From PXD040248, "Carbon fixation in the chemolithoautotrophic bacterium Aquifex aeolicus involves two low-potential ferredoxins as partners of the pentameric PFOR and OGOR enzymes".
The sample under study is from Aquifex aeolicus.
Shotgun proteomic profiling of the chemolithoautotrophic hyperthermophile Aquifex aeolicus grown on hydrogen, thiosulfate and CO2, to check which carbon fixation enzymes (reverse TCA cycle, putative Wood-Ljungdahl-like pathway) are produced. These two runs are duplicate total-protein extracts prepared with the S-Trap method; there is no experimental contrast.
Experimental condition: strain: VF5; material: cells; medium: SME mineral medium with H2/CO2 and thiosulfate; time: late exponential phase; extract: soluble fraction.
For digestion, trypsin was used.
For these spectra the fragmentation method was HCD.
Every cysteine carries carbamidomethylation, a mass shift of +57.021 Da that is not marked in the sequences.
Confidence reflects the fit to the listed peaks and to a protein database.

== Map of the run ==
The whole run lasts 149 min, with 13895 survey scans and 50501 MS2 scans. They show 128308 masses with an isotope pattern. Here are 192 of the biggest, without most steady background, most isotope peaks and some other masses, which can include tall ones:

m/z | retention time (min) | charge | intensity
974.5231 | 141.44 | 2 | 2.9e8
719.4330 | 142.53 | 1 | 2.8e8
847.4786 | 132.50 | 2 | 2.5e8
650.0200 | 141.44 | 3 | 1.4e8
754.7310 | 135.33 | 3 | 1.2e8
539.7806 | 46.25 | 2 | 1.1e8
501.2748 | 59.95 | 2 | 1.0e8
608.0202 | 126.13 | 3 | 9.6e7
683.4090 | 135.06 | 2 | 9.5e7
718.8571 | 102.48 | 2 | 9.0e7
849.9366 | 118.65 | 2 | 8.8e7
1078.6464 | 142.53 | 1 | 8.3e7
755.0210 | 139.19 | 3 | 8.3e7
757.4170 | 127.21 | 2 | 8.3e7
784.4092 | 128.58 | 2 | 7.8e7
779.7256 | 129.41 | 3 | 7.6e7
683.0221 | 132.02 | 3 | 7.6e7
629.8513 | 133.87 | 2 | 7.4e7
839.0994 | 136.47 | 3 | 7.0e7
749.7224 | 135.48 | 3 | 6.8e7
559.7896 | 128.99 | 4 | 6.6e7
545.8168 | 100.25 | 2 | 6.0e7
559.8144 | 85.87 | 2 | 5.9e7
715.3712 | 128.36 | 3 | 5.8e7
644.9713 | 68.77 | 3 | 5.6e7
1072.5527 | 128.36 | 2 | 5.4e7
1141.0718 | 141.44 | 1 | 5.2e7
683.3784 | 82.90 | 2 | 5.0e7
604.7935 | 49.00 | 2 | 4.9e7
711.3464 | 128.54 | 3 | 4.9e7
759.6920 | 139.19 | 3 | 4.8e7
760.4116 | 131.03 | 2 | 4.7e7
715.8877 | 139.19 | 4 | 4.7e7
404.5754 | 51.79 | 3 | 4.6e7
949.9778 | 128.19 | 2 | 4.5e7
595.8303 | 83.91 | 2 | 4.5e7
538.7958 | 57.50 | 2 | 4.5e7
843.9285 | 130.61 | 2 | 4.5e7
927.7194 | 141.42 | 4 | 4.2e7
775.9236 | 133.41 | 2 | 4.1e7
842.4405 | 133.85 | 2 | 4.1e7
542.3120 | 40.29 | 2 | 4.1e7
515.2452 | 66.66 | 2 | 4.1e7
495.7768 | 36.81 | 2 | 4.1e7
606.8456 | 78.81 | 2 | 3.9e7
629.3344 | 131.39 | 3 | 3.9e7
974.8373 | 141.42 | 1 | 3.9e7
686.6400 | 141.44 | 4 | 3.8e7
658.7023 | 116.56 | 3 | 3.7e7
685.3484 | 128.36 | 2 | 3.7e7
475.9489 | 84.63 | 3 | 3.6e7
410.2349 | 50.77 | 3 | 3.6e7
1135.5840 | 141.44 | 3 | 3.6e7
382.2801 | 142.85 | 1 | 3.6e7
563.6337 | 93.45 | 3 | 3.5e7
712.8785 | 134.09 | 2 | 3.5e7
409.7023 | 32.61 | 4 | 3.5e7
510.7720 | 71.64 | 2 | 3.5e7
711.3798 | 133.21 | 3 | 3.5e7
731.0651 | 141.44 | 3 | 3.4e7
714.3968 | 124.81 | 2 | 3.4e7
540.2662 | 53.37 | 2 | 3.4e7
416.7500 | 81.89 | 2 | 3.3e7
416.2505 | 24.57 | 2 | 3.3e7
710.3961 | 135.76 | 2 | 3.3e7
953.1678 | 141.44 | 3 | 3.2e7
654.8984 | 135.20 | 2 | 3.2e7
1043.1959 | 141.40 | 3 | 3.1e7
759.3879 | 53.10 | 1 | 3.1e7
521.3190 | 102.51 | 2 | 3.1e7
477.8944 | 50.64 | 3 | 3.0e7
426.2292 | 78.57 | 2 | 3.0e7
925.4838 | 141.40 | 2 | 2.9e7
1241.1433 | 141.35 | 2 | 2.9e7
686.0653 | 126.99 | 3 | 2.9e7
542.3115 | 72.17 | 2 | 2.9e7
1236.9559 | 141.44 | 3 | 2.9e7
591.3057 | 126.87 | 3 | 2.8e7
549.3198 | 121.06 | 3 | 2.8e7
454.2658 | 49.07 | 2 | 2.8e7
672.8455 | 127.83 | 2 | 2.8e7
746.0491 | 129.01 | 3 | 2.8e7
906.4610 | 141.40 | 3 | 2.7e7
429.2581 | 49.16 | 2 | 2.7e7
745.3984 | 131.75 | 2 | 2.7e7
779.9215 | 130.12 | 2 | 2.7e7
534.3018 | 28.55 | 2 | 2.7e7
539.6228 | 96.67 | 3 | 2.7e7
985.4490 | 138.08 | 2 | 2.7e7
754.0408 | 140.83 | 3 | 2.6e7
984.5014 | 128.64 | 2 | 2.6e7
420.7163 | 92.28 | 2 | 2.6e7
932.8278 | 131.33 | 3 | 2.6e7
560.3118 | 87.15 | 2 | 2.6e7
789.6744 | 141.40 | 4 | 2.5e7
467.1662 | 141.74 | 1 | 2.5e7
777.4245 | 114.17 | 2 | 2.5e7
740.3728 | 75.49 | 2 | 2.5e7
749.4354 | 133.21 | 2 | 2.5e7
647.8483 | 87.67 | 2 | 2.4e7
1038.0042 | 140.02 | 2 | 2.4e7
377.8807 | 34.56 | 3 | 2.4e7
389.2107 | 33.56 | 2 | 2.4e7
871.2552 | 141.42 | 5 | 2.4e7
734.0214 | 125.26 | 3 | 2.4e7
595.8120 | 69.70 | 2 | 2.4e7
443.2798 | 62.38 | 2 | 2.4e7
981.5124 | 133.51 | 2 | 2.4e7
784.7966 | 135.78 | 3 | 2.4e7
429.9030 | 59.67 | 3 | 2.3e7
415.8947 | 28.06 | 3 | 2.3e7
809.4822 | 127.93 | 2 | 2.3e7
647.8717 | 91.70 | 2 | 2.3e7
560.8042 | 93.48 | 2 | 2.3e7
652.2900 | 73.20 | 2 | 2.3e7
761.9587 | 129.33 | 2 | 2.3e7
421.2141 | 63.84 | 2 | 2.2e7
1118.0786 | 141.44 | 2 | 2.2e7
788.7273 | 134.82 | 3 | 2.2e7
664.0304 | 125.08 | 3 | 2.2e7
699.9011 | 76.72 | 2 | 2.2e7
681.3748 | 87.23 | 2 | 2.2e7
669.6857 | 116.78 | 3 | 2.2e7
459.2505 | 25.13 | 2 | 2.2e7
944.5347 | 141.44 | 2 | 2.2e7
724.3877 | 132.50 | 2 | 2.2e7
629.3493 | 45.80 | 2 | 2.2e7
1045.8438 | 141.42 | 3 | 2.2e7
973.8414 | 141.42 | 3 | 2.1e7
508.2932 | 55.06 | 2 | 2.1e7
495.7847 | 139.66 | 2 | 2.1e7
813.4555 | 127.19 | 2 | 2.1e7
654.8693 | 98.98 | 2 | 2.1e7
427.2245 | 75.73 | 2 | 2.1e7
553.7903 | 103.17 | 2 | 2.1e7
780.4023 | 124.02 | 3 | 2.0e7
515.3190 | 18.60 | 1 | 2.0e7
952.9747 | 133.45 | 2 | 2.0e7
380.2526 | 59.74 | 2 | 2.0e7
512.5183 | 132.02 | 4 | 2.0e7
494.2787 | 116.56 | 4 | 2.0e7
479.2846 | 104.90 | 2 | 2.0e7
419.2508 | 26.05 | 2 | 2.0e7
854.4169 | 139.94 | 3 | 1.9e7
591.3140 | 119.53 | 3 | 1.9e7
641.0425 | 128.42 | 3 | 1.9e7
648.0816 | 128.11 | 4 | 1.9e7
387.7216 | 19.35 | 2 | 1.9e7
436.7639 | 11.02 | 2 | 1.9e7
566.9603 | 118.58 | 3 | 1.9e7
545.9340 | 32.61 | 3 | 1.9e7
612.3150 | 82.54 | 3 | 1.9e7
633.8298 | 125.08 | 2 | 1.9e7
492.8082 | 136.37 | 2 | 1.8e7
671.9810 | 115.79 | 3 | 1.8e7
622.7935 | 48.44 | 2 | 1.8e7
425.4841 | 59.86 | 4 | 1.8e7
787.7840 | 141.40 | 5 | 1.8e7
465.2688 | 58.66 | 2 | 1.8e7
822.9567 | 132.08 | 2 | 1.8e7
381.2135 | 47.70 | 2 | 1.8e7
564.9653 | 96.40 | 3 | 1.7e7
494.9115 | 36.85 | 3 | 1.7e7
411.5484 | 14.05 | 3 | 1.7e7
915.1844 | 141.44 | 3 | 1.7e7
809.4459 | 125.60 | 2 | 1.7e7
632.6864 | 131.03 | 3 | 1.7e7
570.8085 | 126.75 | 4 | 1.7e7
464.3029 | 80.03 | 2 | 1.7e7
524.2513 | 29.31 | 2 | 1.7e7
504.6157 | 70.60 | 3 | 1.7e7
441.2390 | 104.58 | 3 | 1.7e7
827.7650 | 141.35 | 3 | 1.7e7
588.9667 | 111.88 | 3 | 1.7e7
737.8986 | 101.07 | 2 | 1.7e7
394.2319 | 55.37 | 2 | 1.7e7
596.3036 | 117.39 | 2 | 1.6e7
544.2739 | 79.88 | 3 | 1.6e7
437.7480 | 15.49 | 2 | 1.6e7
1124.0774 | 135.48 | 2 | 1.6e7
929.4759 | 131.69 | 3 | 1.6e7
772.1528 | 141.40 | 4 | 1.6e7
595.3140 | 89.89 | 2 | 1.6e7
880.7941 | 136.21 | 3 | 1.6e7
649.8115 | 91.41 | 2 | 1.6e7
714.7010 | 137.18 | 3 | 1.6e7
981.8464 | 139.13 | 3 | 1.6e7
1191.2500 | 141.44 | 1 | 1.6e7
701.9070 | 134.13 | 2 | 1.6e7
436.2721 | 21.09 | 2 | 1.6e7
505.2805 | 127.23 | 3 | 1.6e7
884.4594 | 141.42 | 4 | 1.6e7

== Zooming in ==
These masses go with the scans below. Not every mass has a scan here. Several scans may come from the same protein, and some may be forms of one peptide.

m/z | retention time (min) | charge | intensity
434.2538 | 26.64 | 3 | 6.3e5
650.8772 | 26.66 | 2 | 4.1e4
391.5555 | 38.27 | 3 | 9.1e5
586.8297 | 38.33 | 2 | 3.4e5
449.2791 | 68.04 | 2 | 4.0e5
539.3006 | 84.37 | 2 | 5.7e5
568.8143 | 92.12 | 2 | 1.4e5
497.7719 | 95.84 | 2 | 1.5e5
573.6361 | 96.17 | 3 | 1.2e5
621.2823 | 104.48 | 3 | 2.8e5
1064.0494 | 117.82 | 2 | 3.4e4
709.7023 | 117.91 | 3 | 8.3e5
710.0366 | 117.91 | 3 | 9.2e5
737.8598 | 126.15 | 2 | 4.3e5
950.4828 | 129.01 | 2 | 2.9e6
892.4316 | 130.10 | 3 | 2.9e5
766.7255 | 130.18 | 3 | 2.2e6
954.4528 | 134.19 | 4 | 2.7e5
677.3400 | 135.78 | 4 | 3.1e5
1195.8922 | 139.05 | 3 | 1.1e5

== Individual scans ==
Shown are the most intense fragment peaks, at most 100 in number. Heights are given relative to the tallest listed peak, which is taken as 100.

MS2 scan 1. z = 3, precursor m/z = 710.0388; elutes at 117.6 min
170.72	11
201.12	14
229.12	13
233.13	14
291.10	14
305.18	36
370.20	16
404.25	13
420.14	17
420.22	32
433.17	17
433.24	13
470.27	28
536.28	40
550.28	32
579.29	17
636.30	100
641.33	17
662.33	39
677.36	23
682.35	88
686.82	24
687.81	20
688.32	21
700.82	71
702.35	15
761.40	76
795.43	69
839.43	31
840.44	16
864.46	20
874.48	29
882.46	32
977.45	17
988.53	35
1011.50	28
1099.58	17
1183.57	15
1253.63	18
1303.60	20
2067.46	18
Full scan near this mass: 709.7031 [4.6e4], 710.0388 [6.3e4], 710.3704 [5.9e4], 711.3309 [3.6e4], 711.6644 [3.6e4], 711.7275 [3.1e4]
Interpreted peaks:
305.18  y3 +SAK
404.25  y4 +V
662.33  y6 +EE
761.40  y7 +V
874.48  y8 +L
988.53  y9 +N
470.27  b4
682.35  b6 +PD
795.43  b7 +I
882.46  b8 +S
1011.50  b9 +E
1253.63  b11 +QN
201.12  y2-NH3
550.28  y10-NH3++
864.46  b8-H2O
229.12  internal DI
Sequence: ARELPDISEQNLVEEVSAK via the M+1 peak
ID confidence: confident, 99%
Source protein: Carbamoyl phosphate synthase small chain (carA, O66727)

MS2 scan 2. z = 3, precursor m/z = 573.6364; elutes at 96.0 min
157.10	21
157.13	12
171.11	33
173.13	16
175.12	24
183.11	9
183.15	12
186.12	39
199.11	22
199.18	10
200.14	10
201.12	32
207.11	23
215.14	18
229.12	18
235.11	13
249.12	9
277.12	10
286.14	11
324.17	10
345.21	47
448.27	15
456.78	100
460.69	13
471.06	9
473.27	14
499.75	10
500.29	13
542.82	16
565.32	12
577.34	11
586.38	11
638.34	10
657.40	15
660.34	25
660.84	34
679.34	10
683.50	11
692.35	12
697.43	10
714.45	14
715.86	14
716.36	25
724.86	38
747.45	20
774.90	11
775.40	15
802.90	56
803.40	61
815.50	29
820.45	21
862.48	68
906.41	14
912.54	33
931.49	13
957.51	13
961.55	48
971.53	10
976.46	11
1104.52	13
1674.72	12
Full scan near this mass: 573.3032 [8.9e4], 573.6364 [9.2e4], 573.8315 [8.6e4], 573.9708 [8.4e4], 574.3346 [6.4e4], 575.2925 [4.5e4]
Interpreted peaks:
345.21  y3 +PTK
473.27  y5 +GA
657.40  y7 +AL
820.45  y8 +Y
957.51  y9 +H
660.34  y12++ +FTN
724.86  y13++ +E
802.90  y15++ +GV
171.11  b2 +LG
715.86  y13-H2O++
286.14  internal GVE
660.84  y12++ isotope
716.36  y13-H2O++ isotope
803.40  y15++ isotope
Sequence: LGVEFTNHYALGAPTK via the M+1 peak
ID confidence: confident, 99%
Source protein: Uncharacterized protein aq_209 (aq_209, O66585)

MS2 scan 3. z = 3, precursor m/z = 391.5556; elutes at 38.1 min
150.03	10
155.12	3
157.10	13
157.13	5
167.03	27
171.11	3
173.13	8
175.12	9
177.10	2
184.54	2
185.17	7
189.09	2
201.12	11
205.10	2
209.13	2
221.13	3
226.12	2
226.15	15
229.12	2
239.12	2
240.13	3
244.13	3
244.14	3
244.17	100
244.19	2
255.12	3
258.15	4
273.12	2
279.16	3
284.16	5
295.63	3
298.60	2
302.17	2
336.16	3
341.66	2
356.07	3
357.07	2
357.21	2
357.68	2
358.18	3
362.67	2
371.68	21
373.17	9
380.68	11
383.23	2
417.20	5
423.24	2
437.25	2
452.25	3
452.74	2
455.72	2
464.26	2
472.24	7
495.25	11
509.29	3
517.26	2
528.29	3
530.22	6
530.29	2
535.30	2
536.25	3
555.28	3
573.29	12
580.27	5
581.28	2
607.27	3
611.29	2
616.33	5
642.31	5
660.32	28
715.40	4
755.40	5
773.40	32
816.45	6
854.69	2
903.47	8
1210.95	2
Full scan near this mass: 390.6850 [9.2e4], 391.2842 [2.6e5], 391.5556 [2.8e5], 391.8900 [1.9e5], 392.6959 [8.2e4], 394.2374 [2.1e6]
Interpreted peaks:
244.17  y2 +PK
616.33  y5 +EKD
715.40  y6 +V
816.45  y7 +T
903.47  y8 +S
452.25  y8++
157.10  b2 +GV
357.21  b4 +IS
226.15  y2-H2O
284.16  internal IST-H2O
302.17  internal IST
373.17  internal EKD
417.20  internal STVE
472.24  internal VEKD
Sequence: GVISTVEKDPK
ID confidence: confident, 99%
Source protein: Carbamoyl phosphate synthase small chain (carA, O66727)

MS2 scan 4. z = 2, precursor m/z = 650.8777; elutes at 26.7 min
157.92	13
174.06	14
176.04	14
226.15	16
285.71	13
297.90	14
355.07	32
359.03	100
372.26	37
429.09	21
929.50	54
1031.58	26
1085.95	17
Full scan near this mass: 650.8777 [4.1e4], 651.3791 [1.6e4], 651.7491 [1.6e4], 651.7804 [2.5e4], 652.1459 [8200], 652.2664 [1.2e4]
Interpreted peaks:
372.26  y3 +PKK
1031.58  y9
929.50  b9
Sequence: GVISTVEKDPKK
ID confidence: possible, 60%
Lower-ranked matches: another sequence or form (possible, 40%)
Source protein: Carbamoyl phosphate synthase small chain (carA, O66727), if the peptide is right

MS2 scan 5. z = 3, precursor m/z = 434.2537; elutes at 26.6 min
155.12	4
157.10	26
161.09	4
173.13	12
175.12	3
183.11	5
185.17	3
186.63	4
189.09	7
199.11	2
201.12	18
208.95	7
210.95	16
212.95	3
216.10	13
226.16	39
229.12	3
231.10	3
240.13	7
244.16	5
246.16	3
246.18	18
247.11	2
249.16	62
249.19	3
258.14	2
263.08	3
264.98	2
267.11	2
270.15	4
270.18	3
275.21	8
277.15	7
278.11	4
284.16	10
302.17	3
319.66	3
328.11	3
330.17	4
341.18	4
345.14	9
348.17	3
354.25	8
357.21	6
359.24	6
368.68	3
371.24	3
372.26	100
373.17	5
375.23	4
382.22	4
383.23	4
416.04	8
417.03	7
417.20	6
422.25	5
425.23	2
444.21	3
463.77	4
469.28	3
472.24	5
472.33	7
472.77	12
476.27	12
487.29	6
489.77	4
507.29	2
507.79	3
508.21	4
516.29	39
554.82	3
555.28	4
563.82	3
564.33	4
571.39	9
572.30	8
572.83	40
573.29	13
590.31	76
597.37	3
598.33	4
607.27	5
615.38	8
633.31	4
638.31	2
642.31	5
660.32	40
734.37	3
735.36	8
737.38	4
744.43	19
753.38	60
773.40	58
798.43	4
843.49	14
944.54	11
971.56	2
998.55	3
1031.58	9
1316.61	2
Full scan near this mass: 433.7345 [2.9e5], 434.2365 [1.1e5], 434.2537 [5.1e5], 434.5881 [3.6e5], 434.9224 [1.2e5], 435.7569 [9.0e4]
Compared with scan 3, the neutral mass is about 128.09 Da heavier. The peaks in common include scan 3's b2 and b4. Shifted by that mass: that scan's y2 to 372.26 (y3 here), y5 to 744.43 (y6 here), y6 to 843.49 (y7 here), y7 to 944.54 (y8 here), y8 to 1031.58 (y9 here).
Interpreted peaks:
275.21  y2 +KK
372.26  y3 +P
186.63  y3++
487.29  y4 +D
615.38  y5 +K
744.43  y6 +E
843.49  y7 +V
422.25  y7++
944.54  y8 +T
472.77  y8++
1031.58  y9 +S
516.29  y9++
572.83  y10++ +I
382.22  y10+++
157.10  b2 +GV
270.18  b3 +I
357.21  b4 +S
354.25  y3-H2O
469.28  y4-H2O
597.37  y5-H2O
507.29  y9-H2O++
563.82  y10-H2O++
284.16  internal IST-H2O
302.17  internal IST
330.17  internal TVE
341.18  internal KDP
373.17  internal EKD
417.20  internal STVE
472.24  internal VEKD
507.79  y9-H2O++ isotope
564.33  y10-H2O++ isotope
Sequence: GVISTVEKDPKK
ID confidence: confident, 99%
Source protein: Carbamoyl phosphate synthase small chain (carA, O66727)

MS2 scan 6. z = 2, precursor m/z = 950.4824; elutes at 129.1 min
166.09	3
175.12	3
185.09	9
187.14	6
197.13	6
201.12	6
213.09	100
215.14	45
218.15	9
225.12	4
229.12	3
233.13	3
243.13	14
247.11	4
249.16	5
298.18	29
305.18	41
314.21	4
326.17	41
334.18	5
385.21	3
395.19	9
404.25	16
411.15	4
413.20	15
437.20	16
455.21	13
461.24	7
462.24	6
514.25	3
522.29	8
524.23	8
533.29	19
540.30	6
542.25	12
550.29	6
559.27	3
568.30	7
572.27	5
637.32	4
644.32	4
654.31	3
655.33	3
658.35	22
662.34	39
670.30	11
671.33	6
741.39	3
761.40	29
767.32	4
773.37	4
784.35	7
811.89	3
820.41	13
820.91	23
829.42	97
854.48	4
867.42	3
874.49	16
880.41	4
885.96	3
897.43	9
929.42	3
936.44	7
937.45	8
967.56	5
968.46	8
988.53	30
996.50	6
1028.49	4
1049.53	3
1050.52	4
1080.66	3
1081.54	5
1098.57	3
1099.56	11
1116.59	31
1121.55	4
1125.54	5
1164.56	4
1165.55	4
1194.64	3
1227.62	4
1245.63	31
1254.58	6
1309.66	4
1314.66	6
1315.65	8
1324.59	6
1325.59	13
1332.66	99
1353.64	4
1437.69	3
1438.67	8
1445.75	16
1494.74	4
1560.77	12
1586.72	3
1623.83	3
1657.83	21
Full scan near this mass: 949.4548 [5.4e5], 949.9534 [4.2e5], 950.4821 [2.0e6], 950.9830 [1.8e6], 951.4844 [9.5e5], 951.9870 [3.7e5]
Interpreted peaks:
218.15  y2 +AK
305.18  y3 +S
404.25  y4 +V
533.29  y5 +E
662.34  y6 +E
761.40  y7 +V
874.49  y8 +L
988.53  y9 +N
1116.59  y10 +Q
1245.63  y11 +E
1332.66  y12 +S
1445.75  y13 +I
1560.77  y14 +D
1657.83  y15 +P
829.42  y15++
885.96  y16++ +L
243.13  b2 +EL
455.21  b4 +PD
568.30  b5 +I
655.33  b6 +S
201.12  y2-NH3
644.32  y6-H2O
1098.57  y10-H2O
1099.56  y10-NH3
1227.62  y11-H2O
1314.66  y12-H2O
1315.65  y12-NH3
820.41  y15-H2O++
820.91  y15-NH3++
225.12  b2-H2O
437.20  b4-H2O
550.29  b5-H2O
637.32  b6-H2O
1121.55  b10-H2O
215.14  a2
540.30  a5
185.09  internal PD-CO
213.09  internal PD
229.12  internal DI
326.17  internal LPD
413.20  internal PDIS
542.25  internal PDISE
670.30  internal PDISEQ
Sequence: ELPDISEQNLVEEVSAK
ID confidence: confident, 99%
Source protein: Carbamoyl phosphate synthase small chain (carA, O66727)
Looks chimeric with: LYGAGQDLLTDTFSGNVK, 2+, precursor 949.98. Ions: b3 334.18, y8 867.42, y10 1081.54, y11 1194.64, y12 1309.66, y14 1494.74

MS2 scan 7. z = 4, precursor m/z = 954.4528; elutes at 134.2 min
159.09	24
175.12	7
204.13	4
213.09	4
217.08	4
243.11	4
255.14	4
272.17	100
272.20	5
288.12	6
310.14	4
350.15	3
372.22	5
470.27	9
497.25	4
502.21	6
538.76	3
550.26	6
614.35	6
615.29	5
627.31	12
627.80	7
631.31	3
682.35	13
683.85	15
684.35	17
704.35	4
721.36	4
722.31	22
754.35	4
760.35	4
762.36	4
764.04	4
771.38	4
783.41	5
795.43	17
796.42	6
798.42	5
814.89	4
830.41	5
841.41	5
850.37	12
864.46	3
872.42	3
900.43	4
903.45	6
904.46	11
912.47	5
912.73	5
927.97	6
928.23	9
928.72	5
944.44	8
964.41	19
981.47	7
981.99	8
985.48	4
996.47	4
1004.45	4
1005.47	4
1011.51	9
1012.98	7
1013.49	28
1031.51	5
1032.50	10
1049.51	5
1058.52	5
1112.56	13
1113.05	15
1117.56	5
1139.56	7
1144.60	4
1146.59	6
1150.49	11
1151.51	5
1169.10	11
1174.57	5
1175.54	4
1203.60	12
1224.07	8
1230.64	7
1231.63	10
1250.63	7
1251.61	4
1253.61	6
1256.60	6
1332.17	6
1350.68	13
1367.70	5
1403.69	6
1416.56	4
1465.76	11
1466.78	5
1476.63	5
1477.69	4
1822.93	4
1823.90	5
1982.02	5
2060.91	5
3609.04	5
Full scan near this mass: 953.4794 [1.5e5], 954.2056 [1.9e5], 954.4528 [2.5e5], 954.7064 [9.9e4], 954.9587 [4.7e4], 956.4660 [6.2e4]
Interpreted peaks:
175.12  y1 +R
272.17  y2 +P
550.26  y4 +YD
722.31  y6 +GD
850.37  y7 +Q
964.41  y8 +N
1150.49  y9 +W
1476.63  y11 +YY
1224.07  y20++
470.27  b4
682.35  b6 +PD
795.43  b7 +I
1011.51  b9 +SE
1139.56  b10 +Q
1253.61  b11 +N
627.31  b11++
683.85  b12++ +L
1465.76  b13 +V
1822.93  b16 +EEV
1112.56  b20++
1169.10  b21++ +I
1250.63  b22++ +Y
1332.17  b23++ +Y
255.14  y2-NH3
864.46  b8-H2O
497.25  b9-H2O++
903.45  b16-NH3++
981.99  b18-H2O++
213.09  internal PD
217.08  internal SE
243.11  internal QN
350.15  internal YW
159.09  imm. W
684.35  b12++ isotope
Sequence: ARELPDISEQNLVEEVSAKDIYYWNQGDYDPR via the M+2 peak
ID confidence: probable, 90%
Source protein: Carbamoyl phosphate synthase small chain (carA, O66727)

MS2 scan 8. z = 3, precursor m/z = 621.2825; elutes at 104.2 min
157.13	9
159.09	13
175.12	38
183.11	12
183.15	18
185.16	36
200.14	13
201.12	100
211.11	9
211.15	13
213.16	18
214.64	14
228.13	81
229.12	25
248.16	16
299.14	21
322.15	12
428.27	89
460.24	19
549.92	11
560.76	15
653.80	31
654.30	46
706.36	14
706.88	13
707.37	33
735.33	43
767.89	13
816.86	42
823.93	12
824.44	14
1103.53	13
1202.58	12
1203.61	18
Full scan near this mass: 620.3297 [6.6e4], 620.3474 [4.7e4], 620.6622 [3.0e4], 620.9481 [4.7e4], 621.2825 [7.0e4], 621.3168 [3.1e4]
Interpreted peaks:
175.12  y1 +R
428.27  y3 +PR
214.64  y3++
706.36  y5 +YD
560.76  y9++
653.80  y10++ +W
735.33  y11++ +Y
816.86  y12++ +Y
229.12  b2 +DI
211.11  b2-H2O
201.12  a2
159.09  imm. W
654.30  y10++ isotope
Sequence: DIYYWNQGDYDPRR via the M+1 peak
ID confidence: confident, 99%
Source protein: Carbamoyl phosphate synthase small chain (carA, O66727)

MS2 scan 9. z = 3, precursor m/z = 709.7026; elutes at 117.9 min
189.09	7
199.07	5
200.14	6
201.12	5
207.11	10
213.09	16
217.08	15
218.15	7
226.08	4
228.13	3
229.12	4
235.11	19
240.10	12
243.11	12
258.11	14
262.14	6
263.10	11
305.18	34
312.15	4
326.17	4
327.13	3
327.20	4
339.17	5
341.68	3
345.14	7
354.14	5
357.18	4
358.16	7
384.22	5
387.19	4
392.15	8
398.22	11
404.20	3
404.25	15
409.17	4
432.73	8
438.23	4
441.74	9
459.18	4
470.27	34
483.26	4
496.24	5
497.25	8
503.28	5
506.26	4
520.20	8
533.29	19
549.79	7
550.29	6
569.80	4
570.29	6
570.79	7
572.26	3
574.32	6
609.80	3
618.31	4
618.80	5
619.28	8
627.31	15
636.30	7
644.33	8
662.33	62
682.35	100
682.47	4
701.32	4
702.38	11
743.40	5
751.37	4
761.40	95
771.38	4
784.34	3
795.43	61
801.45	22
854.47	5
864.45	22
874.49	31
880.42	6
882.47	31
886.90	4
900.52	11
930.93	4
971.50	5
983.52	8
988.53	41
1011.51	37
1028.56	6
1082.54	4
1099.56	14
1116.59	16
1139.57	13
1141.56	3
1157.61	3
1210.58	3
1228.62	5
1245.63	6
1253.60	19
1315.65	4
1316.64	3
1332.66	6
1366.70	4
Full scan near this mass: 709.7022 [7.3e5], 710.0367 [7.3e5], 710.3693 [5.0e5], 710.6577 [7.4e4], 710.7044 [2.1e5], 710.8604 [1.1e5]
Compared with scan 6, this peptide measures about 227.14 Da heavier. Shared peaks include scan 6's y5, y6, y7, y8, y9, y10, y11 and y12. Moved by the same mass: that scan's b2 to 470.27 (b4 here), b4 to 682.35 (b6 here), b5 to 795.43 (b7 here), b6 to 882.47 (b8 here).
Interpreted peaks:
218.15  y2 +AK
305.18  y3 +S
404.25  y4 +V
533.29  y5 +E
662.33  y6 +E
761.40  y7 +V
874.49  y8 +L
988.53  y9 +N
1116.59  y10 +Q
1245.63  y11 +E
1332.66  y12 +S
470.27  b4
682.35  b6 +PD
341.68  b6++
795.43  b7 +I
398.22  b7++
882.47  b8 +S
441.74  b8++
1011.51  b9 +E
506.26  b9++
1139.57  b10 +Q
570.29  b10++
1253.60  b11 +N
627.31  b11++
1366.70  b12 +L
200.14  y2-H2O
201.12  y2-NH3
644.33  y6-H2O
743.40  y7-H2O
971.50  y9-NH3
1099.56  y10-NH3
549.79  y10-H2O++
550.29  y10-NH3++
1228.62  y11-NH3
864.45  b8-H2O
432.73  b8-H2O++
497.25  b9-H2O++
618.31  b11-H2O++
618.80  b11-NH3++
854.47  a8
983.52  a9
189.09  internal SE-CO
199.07  internal SE-H2O
213.09  internal PD
217.08  internal SE
228.13  internal NL
229.12  internal DI
240.10  internal EQ-H2O
243.11  internal QN
258.11  internal EQ
326.17  internal LPD
327.13  internal SEQ-H2O
327.20  internal NLV
345.14  internal SEQ
358.16  internal VEE
387.19  internal EVSA
459.18  internal SEQN
Sequence: ARELPDISEQNLVEEVSAK
ID confidence: confident, 99%
Source protein: Carbamoyl phosphate synthase small chain (carA, O66727)
Looks chimeric with: DFEQVVQAVQEK, 2+, precursor 710.36. Ions: b2 263.10, b3 392.15, y4 503.28, b4 520.20, y5 574.32, y6 702.38, y7 801.45, y8 900.52

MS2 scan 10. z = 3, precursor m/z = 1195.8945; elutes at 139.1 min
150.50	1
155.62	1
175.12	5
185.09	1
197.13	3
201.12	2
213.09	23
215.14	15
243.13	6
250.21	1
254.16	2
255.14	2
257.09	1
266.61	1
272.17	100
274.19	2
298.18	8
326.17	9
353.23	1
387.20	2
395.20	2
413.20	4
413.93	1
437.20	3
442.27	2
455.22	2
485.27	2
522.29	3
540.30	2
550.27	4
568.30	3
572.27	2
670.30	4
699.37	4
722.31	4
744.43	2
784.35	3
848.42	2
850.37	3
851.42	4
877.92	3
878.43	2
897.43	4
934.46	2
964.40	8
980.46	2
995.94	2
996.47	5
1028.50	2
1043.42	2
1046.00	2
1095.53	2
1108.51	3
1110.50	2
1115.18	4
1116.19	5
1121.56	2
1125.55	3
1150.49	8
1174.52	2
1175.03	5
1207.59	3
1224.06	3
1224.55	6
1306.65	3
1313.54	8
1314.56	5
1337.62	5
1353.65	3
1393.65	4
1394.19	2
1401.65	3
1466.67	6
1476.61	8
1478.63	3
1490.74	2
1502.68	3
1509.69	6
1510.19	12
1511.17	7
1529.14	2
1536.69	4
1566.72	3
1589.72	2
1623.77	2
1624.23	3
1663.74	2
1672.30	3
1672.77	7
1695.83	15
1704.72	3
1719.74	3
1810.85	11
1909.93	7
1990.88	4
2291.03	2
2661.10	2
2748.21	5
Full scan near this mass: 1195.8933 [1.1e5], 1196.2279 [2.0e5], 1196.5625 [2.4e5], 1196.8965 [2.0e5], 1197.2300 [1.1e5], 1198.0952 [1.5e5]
Compared with scan 6, the neutral mass is about 1685.71 Da heavier. Shared peaks include scan 6's b2, b4 and b5. Moved by the same mass, divided by the ion's charge: scan 6's y3 to 1990.88 (y16 here), y15++ to 1672.30 (y28++ here).
Interpreted peaks:
175.12  y1 +R
272.17  y2 +P
387.20  y3 +D
550.27  y4 +Y
722.31  y6 +GD
850.37  y7 +Q
964.40  y8 +N
1150.49  y9 +W
1313.54  y10 +Y
1476.61  y11 +Y
1589.72  y12 +I
1704.72  y13 +D
1990.88  y16 +SAK
995.94  y16++
1174.52  y19++ +EEV
1224.06  y20++ +V
1337.62  y22++ +NL
1401.65  y23++ +Q
1509.69  y25++ +SE
1623.77  y27++ +DI
1672.30  y28++ +P
1115.18  y28+++
243.13  b2 +EL
455.22  b4 +PD
568.30  b5 +I
254.16  y2-H2O
255.14  y2-NH3
1663.74  y28-NH3++
437.20  b4-H2O
1121.56  b10-H2O
1510.19  b26-NH3++
215.14  a2
540.30  a5
185.09  internal PD-CO
201.12  internal IS
213.09  internal PD
326.17  internal LPD
413.20  internal PDIS
670.30  internal PDISEQ
1175.03  y19++ isotope
1224.55  y20++ isotope
Sequence: ELPDISEQNLVEEVSAKDIYYWNQGDYDPR
ID confidence: confident, 99%
Source protein: Carbamoyl phosphate synthase small chain (carA, O66727)

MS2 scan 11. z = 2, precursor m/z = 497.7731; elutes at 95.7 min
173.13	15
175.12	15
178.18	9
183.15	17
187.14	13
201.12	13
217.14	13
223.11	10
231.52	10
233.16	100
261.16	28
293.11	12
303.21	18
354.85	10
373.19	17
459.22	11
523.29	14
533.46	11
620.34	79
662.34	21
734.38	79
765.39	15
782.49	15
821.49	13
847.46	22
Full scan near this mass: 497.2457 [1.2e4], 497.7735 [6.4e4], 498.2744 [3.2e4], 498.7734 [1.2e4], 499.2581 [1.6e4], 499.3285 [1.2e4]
Interpreted peaks:
523.29  y4
620.34  y5 +P
734.38  y6 +N
261.16  b2 +FL
233.16  a2
373.19  internal PFQ
Sequence: FLNPFQTK
ID confidence: confident, 98%
Source protein: Uncharacterized protein aq_209 (aq_209, O66585)

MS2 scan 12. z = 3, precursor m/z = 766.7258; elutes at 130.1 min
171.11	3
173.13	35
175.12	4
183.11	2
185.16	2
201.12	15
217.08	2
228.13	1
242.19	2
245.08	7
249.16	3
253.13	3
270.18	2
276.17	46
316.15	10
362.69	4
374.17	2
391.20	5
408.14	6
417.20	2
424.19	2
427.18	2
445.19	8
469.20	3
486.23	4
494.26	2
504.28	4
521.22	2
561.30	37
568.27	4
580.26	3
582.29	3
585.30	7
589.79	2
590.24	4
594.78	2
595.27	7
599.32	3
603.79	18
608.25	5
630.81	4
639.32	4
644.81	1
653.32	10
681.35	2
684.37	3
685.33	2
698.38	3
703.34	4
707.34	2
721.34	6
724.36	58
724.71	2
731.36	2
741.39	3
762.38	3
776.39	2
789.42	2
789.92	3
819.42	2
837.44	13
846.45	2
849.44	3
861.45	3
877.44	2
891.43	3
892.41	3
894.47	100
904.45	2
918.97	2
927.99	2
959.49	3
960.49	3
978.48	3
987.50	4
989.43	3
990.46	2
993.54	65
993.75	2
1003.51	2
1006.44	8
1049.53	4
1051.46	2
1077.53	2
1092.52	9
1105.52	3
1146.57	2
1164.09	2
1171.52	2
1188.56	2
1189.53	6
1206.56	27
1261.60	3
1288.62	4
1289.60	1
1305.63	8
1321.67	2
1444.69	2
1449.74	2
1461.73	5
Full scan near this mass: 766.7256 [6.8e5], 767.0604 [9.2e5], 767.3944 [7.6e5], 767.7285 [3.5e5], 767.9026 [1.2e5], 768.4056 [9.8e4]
Interpreted peaks:
175.12  y1 +R
276.17  y2 +T
391.20  y3 +D
504.28  y4 +I
561.30  y5 +G
724.36  y6 +Y
362.69  y6++
837.44  y7 +I
894.47  y8 +G
993.54  y9 +V
1449.74  y13
789.42  y14++ +K
1049.53  y18++
201.12  b2 +SL
316.15  b3 +D
445.19  b4 +E
608.25  b5 +Y
721.34  b6 +L
849.44  b7 +K
978.48  b8 +E
1092.52  b9 +N
1206.56  b10 +N
603.79  b10++
1305.63  b11 +V
653.32  b11++
1461.73  b13 +VG
731.36  b13++
374.17  y3-NH3
707.34  y6-NH3
877.44  y8-NH3
918.97  y16-NH3++
183.11  b2-H2O
427.18  b4-H2O
703.34  b6-H2O
1188.56  b10-H2O
1189.53  b10-NH3
594.78  b10-H2O++
595.27  b10-NH3++
1288.62  b11-NH3
644.81  b11-NH3++
1444.69  b13-NH3
173.13  a2
417.20  a4
580.26  a5
171.11  internal GI
217.08  internal DT
242.19  internal LK
245.08  internal DE
270.18  internal VGI
408.14  internal DEY
486.23  internal KENN
521.22  internal LDEY
789.92  y14++ isotope
Sequence: SLDEYLKENNVVGIYGIDTR
ID confidence: confident, 99%
Source protein: Carbamoyl phosphate synthase small chain (carA, O66727)

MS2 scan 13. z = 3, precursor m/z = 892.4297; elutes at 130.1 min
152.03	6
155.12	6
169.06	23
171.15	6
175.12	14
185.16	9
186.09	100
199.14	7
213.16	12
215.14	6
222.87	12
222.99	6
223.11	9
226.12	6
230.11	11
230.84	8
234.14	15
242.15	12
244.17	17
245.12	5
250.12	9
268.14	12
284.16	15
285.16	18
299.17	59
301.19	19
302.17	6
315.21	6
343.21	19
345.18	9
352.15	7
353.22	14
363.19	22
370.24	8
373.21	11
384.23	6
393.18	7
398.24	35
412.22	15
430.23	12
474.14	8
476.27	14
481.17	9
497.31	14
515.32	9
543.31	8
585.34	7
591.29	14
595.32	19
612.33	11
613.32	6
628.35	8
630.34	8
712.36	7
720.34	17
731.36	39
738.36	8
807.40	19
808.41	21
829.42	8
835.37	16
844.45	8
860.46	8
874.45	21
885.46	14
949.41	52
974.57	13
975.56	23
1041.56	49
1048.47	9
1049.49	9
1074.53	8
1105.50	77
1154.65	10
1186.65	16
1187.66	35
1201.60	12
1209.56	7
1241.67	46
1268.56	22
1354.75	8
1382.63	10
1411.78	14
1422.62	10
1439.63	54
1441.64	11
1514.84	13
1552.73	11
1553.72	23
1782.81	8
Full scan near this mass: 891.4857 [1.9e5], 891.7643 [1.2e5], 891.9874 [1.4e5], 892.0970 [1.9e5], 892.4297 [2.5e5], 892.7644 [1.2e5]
Interpreted peaks:
234.14  y2 +SK
363.19  y3 +E
476.27  y4 +I
591.29  y5 +D
720.34  y6 +E
835.37  y7 +D
949.41  y8 +N
1048.47  y9 +V
1105.50  y10 +G
1268.56  y11 +Y
1439.63  y13 +GN
1552.73  y14 +I
186.09  b2 +GQ
299.17  b3 +I
398.24  b4 +V
497.31  b5 +V
628.35  b6 +M
345.18  y3-H2O
352.15  y6-NH3++
1422.62  y13-NH3
169.06  b2-NH3
874.45  b8-H2O
370.24  a4
171.15  internal VV-CO
185.16  internal IV-CO
199.14  internal VV
213.16  internal IV
230.11  internal TQ
242.15  internal QI
285.16  internal IGN
393.18  internal YTQ
474.14  internal NDED
1049.49  y9 isotope
1553.72  y14 isotope
Sequence: GQIVVMTYTQIGNYGVNDEDIESK via the M+2 peak
ID confidence: confident, 98%
Source protein: Carbamoyl phosphate synthase small chain (carA, O66727)

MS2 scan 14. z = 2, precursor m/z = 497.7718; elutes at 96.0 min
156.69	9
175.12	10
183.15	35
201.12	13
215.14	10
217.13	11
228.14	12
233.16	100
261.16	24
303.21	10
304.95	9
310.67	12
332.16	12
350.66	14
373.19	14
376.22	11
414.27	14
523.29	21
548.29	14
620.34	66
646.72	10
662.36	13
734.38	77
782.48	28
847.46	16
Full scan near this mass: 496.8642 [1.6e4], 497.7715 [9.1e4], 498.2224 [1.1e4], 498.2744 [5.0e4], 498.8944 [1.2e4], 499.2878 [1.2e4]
The same precursor as scan 11 and at about the same time. The peaks in common include that scan's b2, y4, y5 and y6.
Interpreted peaks:
376.22  y3 +QTK
523.29  y4 +F
620.34  y5 +P
310.67  y5++
734.38  y6 +N
847.46  y7 +L
261.16  b2 +FL
233.16  a2
228.14  internal LN
373.19  internal PFQ
Sequence: FLNPFQTK
ID confidence: confident, 99%
Source protein: Uncharacterized protein aq_209 (aq_209, O66585)

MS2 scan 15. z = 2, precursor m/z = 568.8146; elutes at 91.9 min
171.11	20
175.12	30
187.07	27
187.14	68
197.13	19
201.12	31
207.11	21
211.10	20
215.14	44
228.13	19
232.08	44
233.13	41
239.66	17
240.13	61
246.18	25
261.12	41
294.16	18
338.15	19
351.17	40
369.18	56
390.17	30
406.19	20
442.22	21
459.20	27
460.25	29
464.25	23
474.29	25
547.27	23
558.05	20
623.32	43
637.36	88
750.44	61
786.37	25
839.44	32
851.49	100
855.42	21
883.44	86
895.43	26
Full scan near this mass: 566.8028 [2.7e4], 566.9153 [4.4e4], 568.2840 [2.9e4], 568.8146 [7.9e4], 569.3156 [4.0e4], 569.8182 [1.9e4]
Interpreted peaks:
246.18  y2 +VK
474.29  y4 +EV
637.36  y5 +Y
750.44  y6 +L
851.49  y7 +T
187.07  b2 +EG
369.18  b4-H2O
406.19  internal LYE
Sequence: EGVTLYEVVK
ID confidence: confident, 99%
Source protein: Uncharacterized protein aq_209 (aq_209, O66585)

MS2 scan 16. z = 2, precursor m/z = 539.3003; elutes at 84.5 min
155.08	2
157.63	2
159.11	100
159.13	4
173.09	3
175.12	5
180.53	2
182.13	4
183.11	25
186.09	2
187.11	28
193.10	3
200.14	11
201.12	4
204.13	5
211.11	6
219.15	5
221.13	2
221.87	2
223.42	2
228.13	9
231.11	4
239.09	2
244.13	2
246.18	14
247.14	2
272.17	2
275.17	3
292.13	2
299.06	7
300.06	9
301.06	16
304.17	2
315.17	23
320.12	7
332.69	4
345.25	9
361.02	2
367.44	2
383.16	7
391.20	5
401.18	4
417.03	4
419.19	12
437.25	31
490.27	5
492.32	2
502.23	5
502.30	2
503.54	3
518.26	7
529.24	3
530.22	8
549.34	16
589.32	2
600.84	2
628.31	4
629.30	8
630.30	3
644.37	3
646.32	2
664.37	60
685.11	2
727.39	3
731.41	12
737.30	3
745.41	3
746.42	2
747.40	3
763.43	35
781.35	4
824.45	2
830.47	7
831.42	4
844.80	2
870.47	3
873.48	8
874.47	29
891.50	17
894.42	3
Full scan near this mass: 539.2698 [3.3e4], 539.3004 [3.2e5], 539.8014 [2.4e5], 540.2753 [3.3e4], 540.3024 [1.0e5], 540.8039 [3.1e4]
Interpreted peaks:
246.18  y2 +VK
345.25  y3 +V
492.32  y4 +F
549.34  y5 +G
275.17  y5++
664.37  y6 +N(+0.98)
332.69  y6++
763.43  y7 +V
891.50  y8 +Q
187.11  b2 +SV
315.17  b3 +Q
874.47  y8-NH3
159.11  a2
200.14  internal VQ-CO
219.15  internal FV-CO
228.13  internal VQ
247.14  internal FV
304.17  internal GFV
320.12  internal N(+0.98)GF
419.19  internal VN(+0.98)GF
Sequence: SVQVN(+0.98)GFVVK
ID confidence: confident, 99%
Source protein: Carbamoyl phosphate synthase small chain (carA, O66727)

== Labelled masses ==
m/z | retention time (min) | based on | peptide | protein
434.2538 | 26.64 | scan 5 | GVISTVEKDPKK | carA
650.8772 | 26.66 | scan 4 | GVISTVEKDPKK (uncertain) | carA, if the peptide is right
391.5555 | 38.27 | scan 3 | GVISTVEKDPK | carA
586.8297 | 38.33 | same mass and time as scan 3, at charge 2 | GVISTVEKDPK | carA
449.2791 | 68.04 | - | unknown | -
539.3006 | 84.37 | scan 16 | SVQVN(+0.98)GFVVK | carA
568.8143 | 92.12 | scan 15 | EGVTLYEVVK | aq_209
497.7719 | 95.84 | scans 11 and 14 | FLNPFQTK | aq_209
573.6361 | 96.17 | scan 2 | LGVEFTNHYALGAPTK via the M+1 peak | aq_209
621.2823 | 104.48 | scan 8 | DIYYWNQGDYDPRR via the M+1 peak | carA
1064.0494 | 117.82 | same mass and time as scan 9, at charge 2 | ARELPDISEQNLVEEVSAK | carA
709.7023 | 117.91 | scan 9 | ARELPDISEQNLVEEVSAK | carA
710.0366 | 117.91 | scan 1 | ARELPDISEQNLVEEVSAK via the M+1 peak | carA
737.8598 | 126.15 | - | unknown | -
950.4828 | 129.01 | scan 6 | ELPDISEQNLVEEVSAK | carA
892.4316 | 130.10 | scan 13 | GQIVVMTYTQIGNYGVNDEDIESK via the M+2 peak | carA
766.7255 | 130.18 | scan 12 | SLDEYLKENNVVGIYGIDTR | carA
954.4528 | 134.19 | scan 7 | ARELPDISEQNLVEEVSAKDIYYWNQGDYDPR via the M+2 peak | carA
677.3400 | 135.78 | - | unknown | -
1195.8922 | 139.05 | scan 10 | ELPDISEQNLVEEVSAKDIYYWNQGDYDPR | carA

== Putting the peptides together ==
- Scans 1, 3, 5, 6, 7, 8, 9, 10, 12, 13 and 16: 10 peptides of Carbamoyl phosphate synthase small chain (carA, O66727). These scans cover residues 50-83, 97-116, 130-141 and 146-178 of its 371 residues. Scan 4 may belong here too.
- Scans 2, 11, 14 and 15: 3 peptides of Uncharacterized protein aq_209 (aq_209, O66585). These scans cover residues 107-132 and 174-181 of its 309 residues.